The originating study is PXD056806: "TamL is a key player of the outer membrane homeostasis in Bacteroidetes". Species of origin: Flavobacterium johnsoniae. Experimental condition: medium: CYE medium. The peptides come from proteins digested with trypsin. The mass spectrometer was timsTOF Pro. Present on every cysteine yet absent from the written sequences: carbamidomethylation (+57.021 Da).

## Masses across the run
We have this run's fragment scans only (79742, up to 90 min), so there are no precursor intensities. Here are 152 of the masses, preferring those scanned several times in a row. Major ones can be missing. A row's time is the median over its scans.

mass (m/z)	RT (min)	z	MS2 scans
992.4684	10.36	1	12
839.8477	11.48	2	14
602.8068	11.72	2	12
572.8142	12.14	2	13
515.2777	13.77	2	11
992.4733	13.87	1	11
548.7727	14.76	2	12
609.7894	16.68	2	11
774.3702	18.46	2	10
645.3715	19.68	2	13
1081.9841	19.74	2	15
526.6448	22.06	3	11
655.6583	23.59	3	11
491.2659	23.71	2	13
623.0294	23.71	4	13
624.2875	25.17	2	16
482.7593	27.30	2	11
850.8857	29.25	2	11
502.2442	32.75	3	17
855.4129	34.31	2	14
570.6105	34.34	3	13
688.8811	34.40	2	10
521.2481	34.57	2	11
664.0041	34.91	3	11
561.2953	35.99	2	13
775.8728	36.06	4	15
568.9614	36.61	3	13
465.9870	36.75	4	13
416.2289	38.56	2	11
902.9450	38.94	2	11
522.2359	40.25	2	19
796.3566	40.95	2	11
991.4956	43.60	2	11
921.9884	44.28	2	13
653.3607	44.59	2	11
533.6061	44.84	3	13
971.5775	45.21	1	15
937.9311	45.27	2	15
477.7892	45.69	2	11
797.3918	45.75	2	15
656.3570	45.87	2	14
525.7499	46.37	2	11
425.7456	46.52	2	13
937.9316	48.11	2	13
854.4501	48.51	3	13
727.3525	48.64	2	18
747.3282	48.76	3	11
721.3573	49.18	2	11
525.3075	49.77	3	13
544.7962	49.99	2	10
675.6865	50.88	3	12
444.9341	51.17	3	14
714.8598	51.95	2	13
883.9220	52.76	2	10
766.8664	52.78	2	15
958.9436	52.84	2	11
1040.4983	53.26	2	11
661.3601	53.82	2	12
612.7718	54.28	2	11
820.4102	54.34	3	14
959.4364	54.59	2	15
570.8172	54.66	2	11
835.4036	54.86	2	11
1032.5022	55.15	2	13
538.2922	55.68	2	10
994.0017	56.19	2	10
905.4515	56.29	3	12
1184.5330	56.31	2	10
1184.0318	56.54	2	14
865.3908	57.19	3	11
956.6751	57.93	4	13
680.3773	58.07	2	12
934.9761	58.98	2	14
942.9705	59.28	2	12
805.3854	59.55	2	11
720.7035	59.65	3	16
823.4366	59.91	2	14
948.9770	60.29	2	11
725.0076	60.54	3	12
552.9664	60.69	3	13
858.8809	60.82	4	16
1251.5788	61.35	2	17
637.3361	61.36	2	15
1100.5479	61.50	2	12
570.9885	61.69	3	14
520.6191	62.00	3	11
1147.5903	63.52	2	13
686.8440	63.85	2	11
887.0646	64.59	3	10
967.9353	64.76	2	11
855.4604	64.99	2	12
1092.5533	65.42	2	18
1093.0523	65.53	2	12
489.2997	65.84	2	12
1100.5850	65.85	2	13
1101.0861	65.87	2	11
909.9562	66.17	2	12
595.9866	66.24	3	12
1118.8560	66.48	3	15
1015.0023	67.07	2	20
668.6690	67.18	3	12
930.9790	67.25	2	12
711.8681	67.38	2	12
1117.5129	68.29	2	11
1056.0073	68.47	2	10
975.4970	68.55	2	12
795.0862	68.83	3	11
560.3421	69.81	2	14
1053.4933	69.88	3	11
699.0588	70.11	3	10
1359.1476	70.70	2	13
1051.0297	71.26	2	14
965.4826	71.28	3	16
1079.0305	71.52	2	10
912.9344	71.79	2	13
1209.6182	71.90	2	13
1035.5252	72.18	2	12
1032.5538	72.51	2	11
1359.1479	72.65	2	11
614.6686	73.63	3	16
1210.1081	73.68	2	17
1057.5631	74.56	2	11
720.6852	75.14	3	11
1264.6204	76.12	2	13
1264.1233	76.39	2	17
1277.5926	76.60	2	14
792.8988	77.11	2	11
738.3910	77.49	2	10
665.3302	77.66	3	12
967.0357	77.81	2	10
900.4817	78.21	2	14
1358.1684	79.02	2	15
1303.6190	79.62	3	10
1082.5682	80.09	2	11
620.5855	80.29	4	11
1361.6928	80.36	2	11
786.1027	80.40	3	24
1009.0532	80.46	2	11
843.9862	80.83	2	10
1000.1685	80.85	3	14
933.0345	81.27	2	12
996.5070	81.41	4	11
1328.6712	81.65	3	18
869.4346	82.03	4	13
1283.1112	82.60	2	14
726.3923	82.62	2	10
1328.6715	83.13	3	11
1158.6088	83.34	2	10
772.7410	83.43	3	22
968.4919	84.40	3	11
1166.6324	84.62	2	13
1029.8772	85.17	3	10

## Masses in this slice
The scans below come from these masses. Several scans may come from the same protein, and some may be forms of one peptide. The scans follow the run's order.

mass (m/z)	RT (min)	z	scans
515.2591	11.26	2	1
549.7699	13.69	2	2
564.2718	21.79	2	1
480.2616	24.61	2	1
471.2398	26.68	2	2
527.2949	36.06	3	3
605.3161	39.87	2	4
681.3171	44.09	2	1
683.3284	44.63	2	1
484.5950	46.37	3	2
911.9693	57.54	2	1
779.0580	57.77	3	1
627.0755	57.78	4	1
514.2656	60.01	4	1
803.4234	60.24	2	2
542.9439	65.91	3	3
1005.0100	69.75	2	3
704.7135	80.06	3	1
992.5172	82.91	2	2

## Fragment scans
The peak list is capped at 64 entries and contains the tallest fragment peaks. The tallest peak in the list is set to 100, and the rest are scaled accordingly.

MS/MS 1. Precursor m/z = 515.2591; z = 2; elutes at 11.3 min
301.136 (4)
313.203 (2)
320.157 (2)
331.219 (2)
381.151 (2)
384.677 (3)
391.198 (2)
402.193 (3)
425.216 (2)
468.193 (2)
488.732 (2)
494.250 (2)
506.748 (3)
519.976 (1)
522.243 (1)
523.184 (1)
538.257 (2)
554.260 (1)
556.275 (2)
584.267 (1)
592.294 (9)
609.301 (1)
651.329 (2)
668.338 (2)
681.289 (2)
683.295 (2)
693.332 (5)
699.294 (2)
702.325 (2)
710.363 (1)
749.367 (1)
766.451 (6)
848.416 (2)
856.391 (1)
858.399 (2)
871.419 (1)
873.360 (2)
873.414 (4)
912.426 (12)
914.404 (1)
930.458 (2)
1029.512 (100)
Ion assignments: 320.157 -> b3 | 331.219 -> y2 | 506.748 -> p-NH3++ | 556.275 -> a5 | 584.267 -> b5 | 609.301 -> y4 | 681.289 -> b6-H2O | 693.332 -> y5-NH3 | 699.294 -> b6 | 710.363 -> y5 | 856.391 -> y6-NH3 | 873.414 -> y6 | 912.426 -> y7-H2O | 930.458 -> y7
Assignment: VGYTYDRR
Estimated probability: 99%

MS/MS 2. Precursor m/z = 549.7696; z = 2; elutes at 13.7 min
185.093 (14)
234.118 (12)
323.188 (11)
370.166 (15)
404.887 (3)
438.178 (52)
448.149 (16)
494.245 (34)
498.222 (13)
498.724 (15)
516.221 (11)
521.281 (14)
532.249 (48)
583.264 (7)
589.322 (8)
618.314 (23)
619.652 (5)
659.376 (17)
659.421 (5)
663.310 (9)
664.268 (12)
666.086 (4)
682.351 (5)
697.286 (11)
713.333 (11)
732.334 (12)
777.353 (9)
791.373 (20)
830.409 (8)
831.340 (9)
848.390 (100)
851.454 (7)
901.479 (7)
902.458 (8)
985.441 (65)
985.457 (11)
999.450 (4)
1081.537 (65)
Ion assignments: 663.310 -> y5 | 777.353 -> b7 | 791.373 -> y6 | 848.390 -> y7 | 985.441 -> y8
Assignment: LHGQDPEFR
Estimated probability: 99%

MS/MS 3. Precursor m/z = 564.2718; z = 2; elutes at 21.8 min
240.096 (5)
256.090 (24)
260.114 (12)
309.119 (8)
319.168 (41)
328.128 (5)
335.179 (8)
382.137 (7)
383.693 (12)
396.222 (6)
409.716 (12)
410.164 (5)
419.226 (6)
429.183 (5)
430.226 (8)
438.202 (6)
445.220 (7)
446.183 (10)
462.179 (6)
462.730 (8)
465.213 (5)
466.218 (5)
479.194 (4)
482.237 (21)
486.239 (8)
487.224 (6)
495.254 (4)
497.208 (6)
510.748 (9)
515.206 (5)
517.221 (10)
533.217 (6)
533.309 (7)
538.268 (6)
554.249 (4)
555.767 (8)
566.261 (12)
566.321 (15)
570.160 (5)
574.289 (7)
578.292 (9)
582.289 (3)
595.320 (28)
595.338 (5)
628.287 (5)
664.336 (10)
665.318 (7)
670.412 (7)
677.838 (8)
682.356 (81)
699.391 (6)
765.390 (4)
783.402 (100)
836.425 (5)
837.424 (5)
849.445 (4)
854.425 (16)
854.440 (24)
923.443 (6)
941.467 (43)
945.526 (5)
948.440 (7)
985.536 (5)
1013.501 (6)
Ion assignments: 256.090 -> b3-H2O | 319.168 -> y3 | 383.693 -> y7-NH3++ | 446.183 -> b5 | 462.730 -> y9-NH3++ | 465.213 -> y4-NH3 | 482.237 -> y4 | 515.206 -> b6-H2O | 533.217 -> b6 | 555.767 -> p-NH3++ | 578.292 -> y5-NH3 | 595.320 -> y5 | 628.287 -> b7-H2O | 664.336 -> y6-H2O | 665.318 -> y6-NH3 | 682.356 -> y6 | 765.390 -> y7-H2O | 783.402 -> y7 | 836.425 -> y8-H2O | 837.424 -> y8-NH3 | 854.440 -> y8 | 923.443 -> y9-H2O | 941.467 -> y9
Assignment: DASATSIYGSR
Estimated probability: 99%

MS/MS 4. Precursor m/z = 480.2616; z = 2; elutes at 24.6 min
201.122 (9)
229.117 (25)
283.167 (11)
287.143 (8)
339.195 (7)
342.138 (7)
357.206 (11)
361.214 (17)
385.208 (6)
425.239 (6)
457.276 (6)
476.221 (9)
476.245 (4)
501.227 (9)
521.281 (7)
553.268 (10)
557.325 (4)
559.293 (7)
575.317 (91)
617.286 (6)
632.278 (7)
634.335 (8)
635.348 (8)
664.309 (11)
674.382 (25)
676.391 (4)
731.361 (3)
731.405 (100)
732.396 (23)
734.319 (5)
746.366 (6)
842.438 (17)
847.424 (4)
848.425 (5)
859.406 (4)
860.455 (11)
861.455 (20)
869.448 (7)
Ion assignments: 201.122 -> a2 | 229.117 -> b2 | 357.206 -> y7-H2O++ | 361.214 -> y3 | 385.208 -> b4 | 476.245 -> y4 | 575.317 -> y5 | 674.382 -> y6 | 731.405 -> y7 | 842.438 -> y8-H2O | 860.455 -> y8
Assignment: VEGVVDVSR
Estimated probability: 99%

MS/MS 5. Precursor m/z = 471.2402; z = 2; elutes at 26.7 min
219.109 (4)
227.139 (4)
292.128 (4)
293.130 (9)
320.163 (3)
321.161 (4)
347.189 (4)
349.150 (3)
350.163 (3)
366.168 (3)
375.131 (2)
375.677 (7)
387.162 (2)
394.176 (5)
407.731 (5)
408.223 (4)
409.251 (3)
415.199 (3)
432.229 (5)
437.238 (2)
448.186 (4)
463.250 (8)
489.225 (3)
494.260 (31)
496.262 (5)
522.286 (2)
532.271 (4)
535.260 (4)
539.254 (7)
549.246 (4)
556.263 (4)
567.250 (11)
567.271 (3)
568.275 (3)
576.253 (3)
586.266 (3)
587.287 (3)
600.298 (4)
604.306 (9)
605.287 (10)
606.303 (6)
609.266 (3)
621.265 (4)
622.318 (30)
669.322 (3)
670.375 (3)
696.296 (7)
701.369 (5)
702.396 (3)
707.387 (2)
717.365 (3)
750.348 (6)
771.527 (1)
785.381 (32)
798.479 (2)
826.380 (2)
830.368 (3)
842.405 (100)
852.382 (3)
Ion assignments: 292.128 -> internal YQ | 320.163 -> b3 | 347.189 -> y3 | 349.150 -> internal GYQ | 494.260 -> y4 | 604.306 -> y5-H2O | 605.287 -> y5-NH3 | 622.318 -> y5 | 785.381 -> y6 | 842.405 -> y7
Assignment: VGYQFAEK
Estimated probability: 99%

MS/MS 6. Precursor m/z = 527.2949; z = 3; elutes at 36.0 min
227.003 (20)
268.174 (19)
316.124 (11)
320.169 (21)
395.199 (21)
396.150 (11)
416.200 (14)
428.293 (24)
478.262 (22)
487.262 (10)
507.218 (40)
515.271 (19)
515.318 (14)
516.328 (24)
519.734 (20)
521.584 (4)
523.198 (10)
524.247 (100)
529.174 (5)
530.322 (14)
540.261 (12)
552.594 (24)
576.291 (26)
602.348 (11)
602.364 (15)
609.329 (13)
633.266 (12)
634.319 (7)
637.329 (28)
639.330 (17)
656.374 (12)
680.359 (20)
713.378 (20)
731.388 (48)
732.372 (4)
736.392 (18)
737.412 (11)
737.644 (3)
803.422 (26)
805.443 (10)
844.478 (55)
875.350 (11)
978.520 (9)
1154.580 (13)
Ion assignments: 396.150 -> internal EEH | 428.293 -> y4 | 507.218 -> b4-NH3 | 515.318 -> y5 | 524.247 -> b4 | 602.348 -> y6 | 637.329 -> b5 | 713.378 -> y7-H2O | 731.388 -> y7 | 736.392 -> b6 | 844.478 -> y8 | 978.520 -> b8
Assignment: KEEHIVLESSPLAK
Estimated probability: 99%

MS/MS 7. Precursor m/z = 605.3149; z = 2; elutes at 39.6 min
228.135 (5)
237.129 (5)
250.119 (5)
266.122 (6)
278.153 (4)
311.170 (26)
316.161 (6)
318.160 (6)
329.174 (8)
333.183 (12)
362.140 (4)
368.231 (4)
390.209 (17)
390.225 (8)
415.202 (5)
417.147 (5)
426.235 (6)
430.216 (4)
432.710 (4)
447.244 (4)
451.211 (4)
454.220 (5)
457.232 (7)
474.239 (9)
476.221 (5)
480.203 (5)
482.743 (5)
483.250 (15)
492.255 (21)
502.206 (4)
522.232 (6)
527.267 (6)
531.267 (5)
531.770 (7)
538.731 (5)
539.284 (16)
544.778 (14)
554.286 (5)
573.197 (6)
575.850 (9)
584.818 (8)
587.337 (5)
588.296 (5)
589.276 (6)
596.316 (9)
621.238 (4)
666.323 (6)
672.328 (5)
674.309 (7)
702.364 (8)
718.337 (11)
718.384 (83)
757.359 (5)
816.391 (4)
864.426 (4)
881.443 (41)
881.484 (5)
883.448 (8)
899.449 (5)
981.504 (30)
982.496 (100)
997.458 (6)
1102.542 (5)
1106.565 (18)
Ion assignments: 228.135 -> b2 | 237.129 -> y5-H2O++ | 311.170 -> b3-H2O | 316.161 -> y3-NH3 | 333.183 -> y3 | 390.209 -> y4 | 432.710 -> y8-NH3++ | 474.239 -> b4-H2O | 482.743 -> y9-H2O++ | 539.284 -> y10-H2O++ | 596.316 -> p-H2O++ | 718.384 -> y7 | 864.426 -> y8-NH3 | 881.443 -> y8 | 982.496 -> y9
Assignment: NLTYNLTGSAR
Estimated probability: 99%

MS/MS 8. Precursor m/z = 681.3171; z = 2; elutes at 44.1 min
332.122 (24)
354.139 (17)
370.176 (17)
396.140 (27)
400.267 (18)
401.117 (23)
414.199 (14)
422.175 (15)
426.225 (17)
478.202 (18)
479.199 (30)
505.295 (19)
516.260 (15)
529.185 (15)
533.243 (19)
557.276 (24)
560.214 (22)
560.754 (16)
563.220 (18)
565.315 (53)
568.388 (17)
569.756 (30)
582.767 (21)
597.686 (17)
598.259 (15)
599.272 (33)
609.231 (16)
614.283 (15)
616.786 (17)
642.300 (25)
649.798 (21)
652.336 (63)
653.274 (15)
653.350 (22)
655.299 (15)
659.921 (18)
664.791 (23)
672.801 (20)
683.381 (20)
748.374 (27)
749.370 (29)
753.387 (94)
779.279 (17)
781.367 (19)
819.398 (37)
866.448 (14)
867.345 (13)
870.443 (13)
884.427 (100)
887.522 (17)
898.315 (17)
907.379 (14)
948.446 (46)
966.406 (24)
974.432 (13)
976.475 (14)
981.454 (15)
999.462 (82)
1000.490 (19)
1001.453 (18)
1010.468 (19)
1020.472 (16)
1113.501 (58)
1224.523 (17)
Ion assignments: 478.202 -> b4 | 565.315 -> y4 | 599.272 -> y10-NH3++ | 609.231 -> b5 | 652.336 -> y5 | 672.801 -> p-NH3++ | 753.387 -> y6 | 884.427 -> y7 | 981.454 -> y8-H2O | 999.462 -> y8 | 1113.501 -> y9
Assignment: FTNDMTSYNIR
Estimated probability: 90%

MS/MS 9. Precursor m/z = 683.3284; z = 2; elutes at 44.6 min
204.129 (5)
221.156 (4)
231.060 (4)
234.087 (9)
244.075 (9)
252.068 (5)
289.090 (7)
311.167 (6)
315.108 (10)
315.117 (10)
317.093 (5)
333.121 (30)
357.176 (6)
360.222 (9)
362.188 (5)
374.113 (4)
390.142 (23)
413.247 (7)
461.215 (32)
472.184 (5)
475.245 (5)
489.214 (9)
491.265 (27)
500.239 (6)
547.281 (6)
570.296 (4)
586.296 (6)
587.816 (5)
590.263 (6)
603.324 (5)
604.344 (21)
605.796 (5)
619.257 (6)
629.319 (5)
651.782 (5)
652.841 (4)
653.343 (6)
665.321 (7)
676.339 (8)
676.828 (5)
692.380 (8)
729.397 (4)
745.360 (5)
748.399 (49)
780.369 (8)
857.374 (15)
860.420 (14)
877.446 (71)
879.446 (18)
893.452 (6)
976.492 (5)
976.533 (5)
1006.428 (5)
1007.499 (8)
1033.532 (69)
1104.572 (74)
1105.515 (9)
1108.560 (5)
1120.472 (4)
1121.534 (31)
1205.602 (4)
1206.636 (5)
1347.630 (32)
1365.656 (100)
Ion assignments: 234.087 -> a2 | 244.075 -> b2-H2O | 315.108 -> b3-H2O | 333.121 -> b3 | 357.176 -> internal AGVE | 360.222 -> y3 | 390.142 -> b4 | 461.215 -> a5 | 489.214 -> b5 | 491.265 -> y4 | 603.324 -> y12++ | 604.344 -> y5 | 748.399 -> y7 | 857.374 -> b9-H2O | 860.420 -> y8-NH3 | 877.446 -> y8 | 1006.428 -> b10 | 1033.532 -> y10 | 1104.572 -> y11 | 1120.472 -> b11 | 1205.602 -> y12
Assignment: CTAGVEGSIMNVK
Estimated probability: 99%

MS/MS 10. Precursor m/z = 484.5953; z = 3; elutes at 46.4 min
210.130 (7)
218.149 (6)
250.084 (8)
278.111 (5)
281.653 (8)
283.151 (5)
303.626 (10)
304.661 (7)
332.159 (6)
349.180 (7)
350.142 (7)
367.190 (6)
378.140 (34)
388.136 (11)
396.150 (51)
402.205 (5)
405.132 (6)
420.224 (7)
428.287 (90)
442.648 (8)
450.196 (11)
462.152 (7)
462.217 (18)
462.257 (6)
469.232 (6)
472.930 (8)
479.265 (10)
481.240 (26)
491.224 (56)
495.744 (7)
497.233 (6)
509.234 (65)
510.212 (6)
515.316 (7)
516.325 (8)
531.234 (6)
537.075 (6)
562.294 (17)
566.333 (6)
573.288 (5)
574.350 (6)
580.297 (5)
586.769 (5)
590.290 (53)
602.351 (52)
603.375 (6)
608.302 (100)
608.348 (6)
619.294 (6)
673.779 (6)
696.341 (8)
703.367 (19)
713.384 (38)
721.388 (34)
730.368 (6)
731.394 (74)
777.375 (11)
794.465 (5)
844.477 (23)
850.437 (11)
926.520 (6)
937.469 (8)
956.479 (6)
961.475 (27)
Relative to scan 6, this peptide measures about 128.10 Da lighter. Recurring here: that scan's y4, y5, y6, y7 and y8. Shifted by that mass: scan 6's b4 to 396.150 (b3 here), b5 to 509.234 (b4 here), b6 to 608.302 (b5 here), b8 to 850.437 (b7 here).
Ion assignments: 218.149 -> y2 | 304.661 -> b5++ | 378.140 -> b3-H2O | 396.150 -> b3 | 428.287 -> y4 | 469.232 -> b8++ | 479.265 -> internal EHIV | 481.240 -> a4 | 491.224 -> b4-H2O | 509.234 -> b4 | 515.316 -> y5 | 590.290 -> b5-H2O | 602.351 -> y6 | 608.302 -> b5 | 703.367 -> b6-H2O | 713.384 -> y7-H2O | 721.388 -> b6 | 731.394 -> y7 | 844.477 -> y8 | 850.437 -> b7 | 926.520 -> y9-NH3 | 937.469 -> b8
Assignment: EEHIVLESSPLAK
Estimated probability: 99%

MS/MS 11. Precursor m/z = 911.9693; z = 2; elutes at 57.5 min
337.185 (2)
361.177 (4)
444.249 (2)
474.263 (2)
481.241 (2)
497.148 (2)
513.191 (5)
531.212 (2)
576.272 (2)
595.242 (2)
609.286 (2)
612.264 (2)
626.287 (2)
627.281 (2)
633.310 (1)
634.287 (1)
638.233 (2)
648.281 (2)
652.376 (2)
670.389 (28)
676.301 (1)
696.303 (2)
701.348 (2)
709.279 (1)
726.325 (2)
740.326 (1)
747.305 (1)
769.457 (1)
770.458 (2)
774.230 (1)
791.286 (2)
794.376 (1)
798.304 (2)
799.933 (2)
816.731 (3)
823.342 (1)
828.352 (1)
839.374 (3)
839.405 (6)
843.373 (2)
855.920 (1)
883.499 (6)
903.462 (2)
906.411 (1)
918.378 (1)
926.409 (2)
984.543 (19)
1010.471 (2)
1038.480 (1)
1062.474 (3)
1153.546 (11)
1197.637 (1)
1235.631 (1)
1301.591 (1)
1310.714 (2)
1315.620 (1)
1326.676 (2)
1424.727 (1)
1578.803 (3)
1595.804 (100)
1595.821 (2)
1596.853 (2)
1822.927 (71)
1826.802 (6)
Ion assignments: 361.177 -> y3 | 474.263 -> y4 | 513.191 -> internal PGDEN | 612.264 -> internal PGDENV | 626.287 -> b6 | 652.376 -> y6-H2O | 670.389 -> y6 | 740.326 -> b7 | 769.457 -> y7 | 839.374 -> b8 | 883.499 -> y8 | 903.462 -> p-NH3++ | 984.543 -> y9 | 1153.546 -> b11 | 1197.637 -> y11 | 1326.676 -> y12 | 1424.727 -> y13-NH3 | 1578.803 -> y15-NH3 | 1595.804 -> y15 | 1822.927 -> p
Assignment: INPGDENVTNVPVIADR
Estimated probability: 99%

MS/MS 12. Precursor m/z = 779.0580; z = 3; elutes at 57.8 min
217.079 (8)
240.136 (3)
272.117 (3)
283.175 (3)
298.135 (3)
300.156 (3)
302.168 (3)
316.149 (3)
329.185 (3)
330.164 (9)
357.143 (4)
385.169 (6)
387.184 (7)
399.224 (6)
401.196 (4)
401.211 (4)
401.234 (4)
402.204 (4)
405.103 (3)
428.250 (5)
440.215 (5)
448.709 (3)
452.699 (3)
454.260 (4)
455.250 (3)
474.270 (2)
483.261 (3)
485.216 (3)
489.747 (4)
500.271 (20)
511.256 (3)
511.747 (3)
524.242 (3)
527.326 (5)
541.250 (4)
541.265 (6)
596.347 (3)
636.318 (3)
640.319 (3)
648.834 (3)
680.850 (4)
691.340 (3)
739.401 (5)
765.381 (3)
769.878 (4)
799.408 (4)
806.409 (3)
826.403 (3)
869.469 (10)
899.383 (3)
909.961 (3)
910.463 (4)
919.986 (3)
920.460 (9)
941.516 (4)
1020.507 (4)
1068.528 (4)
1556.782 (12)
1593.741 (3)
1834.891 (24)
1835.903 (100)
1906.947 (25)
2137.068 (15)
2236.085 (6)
Ion assignments: 240.136 -> internal APA | 298.135 -> b3-H2O | 300.156 -> internal DLA | 316.149 -> b3 | 330.164 -> internal TDL | 387.184 -> internal EEK | 440.215 -> internal PAAAE | 500.271 -> b5 | 541.265 -> internal PAAAET | 739.401 -> b8 | 869.469 -> y8 | 1834.891 -> b19 | 1835.903 -> y18 | 1906.947 -> y19 | 2236.085 -> y22
Assignment: VTDLAPAAAETPEEAPAAEEKPK
Estimated probability: 50%

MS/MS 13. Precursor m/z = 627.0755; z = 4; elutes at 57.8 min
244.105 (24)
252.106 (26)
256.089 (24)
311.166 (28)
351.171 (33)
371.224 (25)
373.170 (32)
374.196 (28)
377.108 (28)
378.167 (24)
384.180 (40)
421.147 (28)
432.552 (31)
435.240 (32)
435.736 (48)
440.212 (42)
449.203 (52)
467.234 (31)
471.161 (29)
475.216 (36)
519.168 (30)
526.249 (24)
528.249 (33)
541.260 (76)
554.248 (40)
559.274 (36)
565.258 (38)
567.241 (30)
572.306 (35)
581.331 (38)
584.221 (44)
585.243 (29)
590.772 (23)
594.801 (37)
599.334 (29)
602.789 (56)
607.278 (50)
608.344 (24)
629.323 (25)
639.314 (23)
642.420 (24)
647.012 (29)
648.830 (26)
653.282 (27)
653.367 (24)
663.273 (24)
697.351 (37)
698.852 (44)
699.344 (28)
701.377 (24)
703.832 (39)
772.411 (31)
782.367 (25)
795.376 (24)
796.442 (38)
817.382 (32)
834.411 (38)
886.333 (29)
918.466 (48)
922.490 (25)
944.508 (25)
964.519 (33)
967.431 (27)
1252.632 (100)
Ion assignments: 371.224 -> b4 | 432.552 -> y12+++ | 435.240 -> y8++ | 581.331 -> b6-H2O | 599.334 -> b6 | 639.314 -> y12-H2O++ | 698.852 -> y13++ | 701.377 -> y6 | 772.411 -> y7 | 834.411 -> y16++ | 918.466 -> y18++ | 922.490 -> y9-H2O
Assignment: GLVTDLAPAAAETPEEAPAAEEKPK
Estimated probability: 90%

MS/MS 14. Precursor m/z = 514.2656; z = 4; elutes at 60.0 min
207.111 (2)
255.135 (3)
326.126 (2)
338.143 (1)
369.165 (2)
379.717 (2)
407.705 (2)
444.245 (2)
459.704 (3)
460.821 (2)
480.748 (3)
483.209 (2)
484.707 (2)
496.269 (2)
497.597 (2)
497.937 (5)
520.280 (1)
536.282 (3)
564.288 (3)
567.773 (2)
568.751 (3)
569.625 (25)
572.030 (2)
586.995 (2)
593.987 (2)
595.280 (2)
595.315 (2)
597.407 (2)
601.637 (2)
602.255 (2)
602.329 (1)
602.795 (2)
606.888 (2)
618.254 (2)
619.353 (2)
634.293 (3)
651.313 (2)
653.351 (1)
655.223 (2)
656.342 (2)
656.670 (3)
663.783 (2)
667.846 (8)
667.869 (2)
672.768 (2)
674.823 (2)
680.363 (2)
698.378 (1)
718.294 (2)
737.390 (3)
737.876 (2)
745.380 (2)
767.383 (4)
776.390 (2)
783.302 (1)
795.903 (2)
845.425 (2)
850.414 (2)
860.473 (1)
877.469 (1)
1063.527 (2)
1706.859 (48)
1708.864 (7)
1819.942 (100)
Ion assignments: 207.111 -> a2 | 379.717 -> y6++ | 480.748 -> y8++ | 497.597 -> y12+++ | 569.625 -> y14+++ | 602.329 -> y5 | 656.342 -> y16+++ | 656.670 -> y16+++ iso1 | 667.846 -> y11++ | 845.425 -> y14-NH3++ | 850.414 -> b7-NH3 | 1706.859 -> y14 | 1819.942 -> y15
Assignment: SFITDRFNLSDRENAIR
Estimated probability: 99%

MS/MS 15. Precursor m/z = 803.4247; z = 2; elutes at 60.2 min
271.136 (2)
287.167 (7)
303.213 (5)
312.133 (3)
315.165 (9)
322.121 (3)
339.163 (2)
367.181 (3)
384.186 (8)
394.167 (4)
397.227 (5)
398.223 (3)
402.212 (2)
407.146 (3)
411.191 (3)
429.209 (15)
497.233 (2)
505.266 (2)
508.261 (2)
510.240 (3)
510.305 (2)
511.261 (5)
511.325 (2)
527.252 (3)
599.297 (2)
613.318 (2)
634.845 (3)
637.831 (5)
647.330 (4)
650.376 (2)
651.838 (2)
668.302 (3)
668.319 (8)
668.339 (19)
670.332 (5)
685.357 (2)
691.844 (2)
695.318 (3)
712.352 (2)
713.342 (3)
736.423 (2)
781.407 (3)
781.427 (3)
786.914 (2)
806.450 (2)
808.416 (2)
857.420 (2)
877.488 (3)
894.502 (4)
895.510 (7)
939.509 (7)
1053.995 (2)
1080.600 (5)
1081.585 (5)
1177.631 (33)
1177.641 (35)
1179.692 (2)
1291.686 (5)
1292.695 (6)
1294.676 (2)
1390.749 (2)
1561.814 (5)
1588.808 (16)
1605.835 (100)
Ion assignments: 303.213 -> y2 | 315.165 -> b4 | 397.227 -> internal PWL | 411.191 -> b5-H2O | 429.209 -> b5 | 505.266 -> y4 | 508.261 -> b6-H2O | 510.305 -> internal PWLI | 637.831 -> y10-NH3++ | 668.339 -> y5 | 695.318 -> b7-NH3 | 712.352 -> b7 | 781.427 -> y6 | 877.488 -> y7-NH3 | 894.502 -> y7 | 1080.600 -> y8 | 1177.641 -> y9 | 1291.686 -> y10 | 1292.695 -> y10 iso1 | 1390.749 -> y11 | 1605.835 -> p
Assignment: GSAVNPWLIYSDKR
Estimated probability: 99%

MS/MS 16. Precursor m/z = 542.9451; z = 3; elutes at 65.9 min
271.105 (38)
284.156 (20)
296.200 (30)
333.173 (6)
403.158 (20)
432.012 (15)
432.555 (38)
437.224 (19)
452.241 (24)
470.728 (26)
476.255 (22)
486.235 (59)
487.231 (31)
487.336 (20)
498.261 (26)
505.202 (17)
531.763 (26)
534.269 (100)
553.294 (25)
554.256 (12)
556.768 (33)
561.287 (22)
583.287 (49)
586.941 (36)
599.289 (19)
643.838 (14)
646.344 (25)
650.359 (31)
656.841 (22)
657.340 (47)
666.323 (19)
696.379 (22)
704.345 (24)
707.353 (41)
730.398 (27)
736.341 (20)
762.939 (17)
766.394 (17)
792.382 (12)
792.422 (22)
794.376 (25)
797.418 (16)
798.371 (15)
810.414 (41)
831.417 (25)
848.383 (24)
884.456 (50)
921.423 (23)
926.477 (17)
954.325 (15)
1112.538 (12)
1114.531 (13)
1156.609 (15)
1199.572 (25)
Ion assignments: 498.261 -> b5-NH3 | 553.294 -> y4 | 556.768 -> y8++ | 650.359 -> y5 | 656.841 -> y10++ | 707.353 -> y11++ | 797.418 -> y6 | 926.477 -> y7 | 1112.538 -> y8 | 1199.572 -> y9
Assignment: NVTLSWEFPKDYK
Estimated probability: 99%

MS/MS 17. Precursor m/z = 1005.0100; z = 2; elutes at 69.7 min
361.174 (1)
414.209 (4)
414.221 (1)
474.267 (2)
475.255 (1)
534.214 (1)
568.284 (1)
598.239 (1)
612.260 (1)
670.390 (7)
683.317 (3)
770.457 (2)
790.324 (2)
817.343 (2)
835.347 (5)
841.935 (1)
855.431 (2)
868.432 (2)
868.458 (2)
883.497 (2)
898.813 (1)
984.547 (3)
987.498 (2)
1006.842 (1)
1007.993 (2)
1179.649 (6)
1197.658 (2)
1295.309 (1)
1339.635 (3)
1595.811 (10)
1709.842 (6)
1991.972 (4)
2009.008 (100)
Against scan 11, the neutral mass is about 186.08 Da heavier. Shared peaks include that scan's y4, y6, y8, y9, y11 and y15. Shifted by that mass: scan 11's b11 to 1339.635 (b12 here).
Ion assignments: 414.209 -> b3 | 474.267 -> y4 | 568.284 -> b5 | 612.260 -> internal PGDENV | 670.390 -> y6 | 683.317 -> b6 | 855.431 -> y16++ | 883.497 -> y8 | 984.547 -> y9 | 1179.649 -> y11-H2O | 1197.658 -> y11 | 1339.635 -> b12 | 1595.811 -> y15 | 1709.842 -> y16 | 2009.008 -> p
Assignment: WINPGDENVTNVPVIADR
Estimated probability: 99%

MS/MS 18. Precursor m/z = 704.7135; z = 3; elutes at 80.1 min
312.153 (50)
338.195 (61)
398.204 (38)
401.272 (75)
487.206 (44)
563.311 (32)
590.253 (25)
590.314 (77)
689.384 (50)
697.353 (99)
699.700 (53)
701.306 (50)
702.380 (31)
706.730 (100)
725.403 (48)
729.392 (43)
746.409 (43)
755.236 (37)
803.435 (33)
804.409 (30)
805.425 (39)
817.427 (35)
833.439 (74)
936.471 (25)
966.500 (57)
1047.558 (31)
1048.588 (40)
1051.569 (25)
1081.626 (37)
Ion assignments: 590.314 -> y6 | 689.384 -> y7 | 746.409 -> y8 | 803.435 -> b7 | 817.427 -> y16-NH3++ | 833.439 -> y9 | 966.500 -> b8 | 1047.558 -> y11
Assignment: KAFDLIDYVITSGVGGESIK
Estimated probability: 90%

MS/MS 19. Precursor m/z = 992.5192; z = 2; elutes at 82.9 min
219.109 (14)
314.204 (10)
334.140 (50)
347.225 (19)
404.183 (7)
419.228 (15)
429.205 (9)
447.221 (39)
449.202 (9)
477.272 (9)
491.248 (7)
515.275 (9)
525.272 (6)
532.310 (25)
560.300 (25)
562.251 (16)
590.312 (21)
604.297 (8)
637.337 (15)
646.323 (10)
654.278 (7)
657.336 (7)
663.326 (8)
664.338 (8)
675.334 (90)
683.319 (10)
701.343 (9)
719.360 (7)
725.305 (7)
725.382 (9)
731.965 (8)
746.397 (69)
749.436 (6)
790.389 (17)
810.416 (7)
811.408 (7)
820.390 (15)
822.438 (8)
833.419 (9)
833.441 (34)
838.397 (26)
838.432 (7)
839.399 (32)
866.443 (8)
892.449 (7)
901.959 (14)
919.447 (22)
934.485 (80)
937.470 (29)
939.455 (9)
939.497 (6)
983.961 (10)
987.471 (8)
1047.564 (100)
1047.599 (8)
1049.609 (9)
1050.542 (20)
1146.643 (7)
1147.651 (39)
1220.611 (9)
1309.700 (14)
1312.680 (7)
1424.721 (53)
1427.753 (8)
Compared with scan 18, the neutral mass is about 128.09 Da lighter. Recurring here: that scan's y6, y8, y9 and y11. Moved by the same mass: scan 18's b7 to 675.334 (b6 here), b8 to 838.397 (b7 here).
Ion assignments: 219.109 -> b2 | 314.204 -> internal VIT | 334.140 -> b3 | 347.225 -> y3 | 419.228 -> a4 | 429.205 -> b4-H2O | 447.221 -> b4 | 477.272 -> internal YVIT | 491.248 -> internal IDYV | 515.275 -> y5-H2O | 532.310 -> a5 | 560.300 -> b5 | 590.312 -> y6 | 657.336 -> b6-H2O | 675.334 -> b6 | 746.397 -> y8 | 820.390 -> b7-H2O | 833.441 -> y9 | 838.397 -> b7 | 919.447 -> b8-H2O | 934.485 -> y10 | 937.470 -> b8 | 1047.564 -> y11 | 1050.542 -> b9 | 1146.643 -> y12 | 1220.611 -> b11-H2O | 1309.700 -> y13 | 1424.721 -> y14
Assignment: AFDLIDYVITSGVGGESIK
Estimated probability: 99%

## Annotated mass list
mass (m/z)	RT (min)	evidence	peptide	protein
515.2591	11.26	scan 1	VGYTYDRR	SusC-like TonB-dependent receptor (A5FFV0)
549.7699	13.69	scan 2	LHGQDPEFR	SusC-like TonB-dependent receptor (A5FFV0)
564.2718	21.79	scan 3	DASATSIYGSR	SusC-like TonB-dependent receptor (A5FFV0)
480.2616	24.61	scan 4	VEGVVDVSR	SusC-like TonB-dependent receptor (A5FFV0)
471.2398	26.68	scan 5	VGYQFAEK	Outer membrane protein beta-barrel domain-containing protein (A5FMW9)
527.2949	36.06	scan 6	KEEHIVLESSPLAK	Probable membrane transporter protein (A0A1M5MQH4)
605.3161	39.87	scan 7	NLTYNLTGSAR	SusC-like TonB-dependent receptor (A5FFV0)
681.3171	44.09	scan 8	FTNDMTSYNIR	SusC-like TonB-dependent receptor (A5FFV0)
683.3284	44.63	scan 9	CTAGVEGSIMNVK	Outer membrane protein beta-barrel domain-containing protein (A5FMW9)
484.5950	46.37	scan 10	EEHIVLESSPLAK	Probable membrane transporter protein (A0A1M5MQH4)
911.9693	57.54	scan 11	INPGDENVTNVPVIADR	SusC-like TonB-dependent receptor (A5FFV0)
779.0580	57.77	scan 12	VTDLAPAAAETPEEAPAAEEKPK (uncertain)	Uncharacterized protein (A5FGV6), if the peptide is right
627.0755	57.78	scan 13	GLVTDLAPAAAETPEEAPAAEEKPK	Uncharacterized protein (A5FGV6)
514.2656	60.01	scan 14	SFITDRFNLSDRENAIR	SusC-like TonB-dependent receptor (A5FFV0)
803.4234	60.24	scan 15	GSAVNPWLIYSDKR	SusC-like TonB-dependent receptor (A5FFV0)
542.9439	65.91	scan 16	NVTLSWEFPKDYK	SusC-like TonB-dependent receptor (A5FFV0)
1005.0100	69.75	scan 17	WINPGDENVTNVPVIADR	SusC-like TonB-dependent receptor (A5FFV0)
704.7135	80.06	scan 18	KAFDLIDYVITSGVGGESIK	SusC-like TonB-dependent receptor (A5FFV0)
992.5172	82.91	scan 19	AFDLIDYVITSGVGGESIK	SusC-like TonB-dependent receptor (A5FFV0)

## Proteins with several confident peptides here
- Scans 1, 2, 3, 4, 7, 8, 11, 14, 15, 16, 17, 18 and 19: 13 peptides of SusC-like TonB-dependent receptor (Fjoh_2894, A5FFV0). These scans cover residues 250-258, 345-355, 628-638, 701-711, 791-798, 872-888, 928-947, 1118-1135, 1170-1182 and 1194-1216 of its 1237 residues.
- Scans 5 and 9: 2 peptides of Outer membrane protein beta-barrel domain-containing protein (Fjoh_0417, A5FMW9). These scans cover residues 50-70 of its 176 residues.
- Scans 6 and 10: 2 peptides of Probable membrane transporter protein (SAMN05444388_104268, A0A1M5MQH4). These scans cover residues 122-135 of its 278 residues.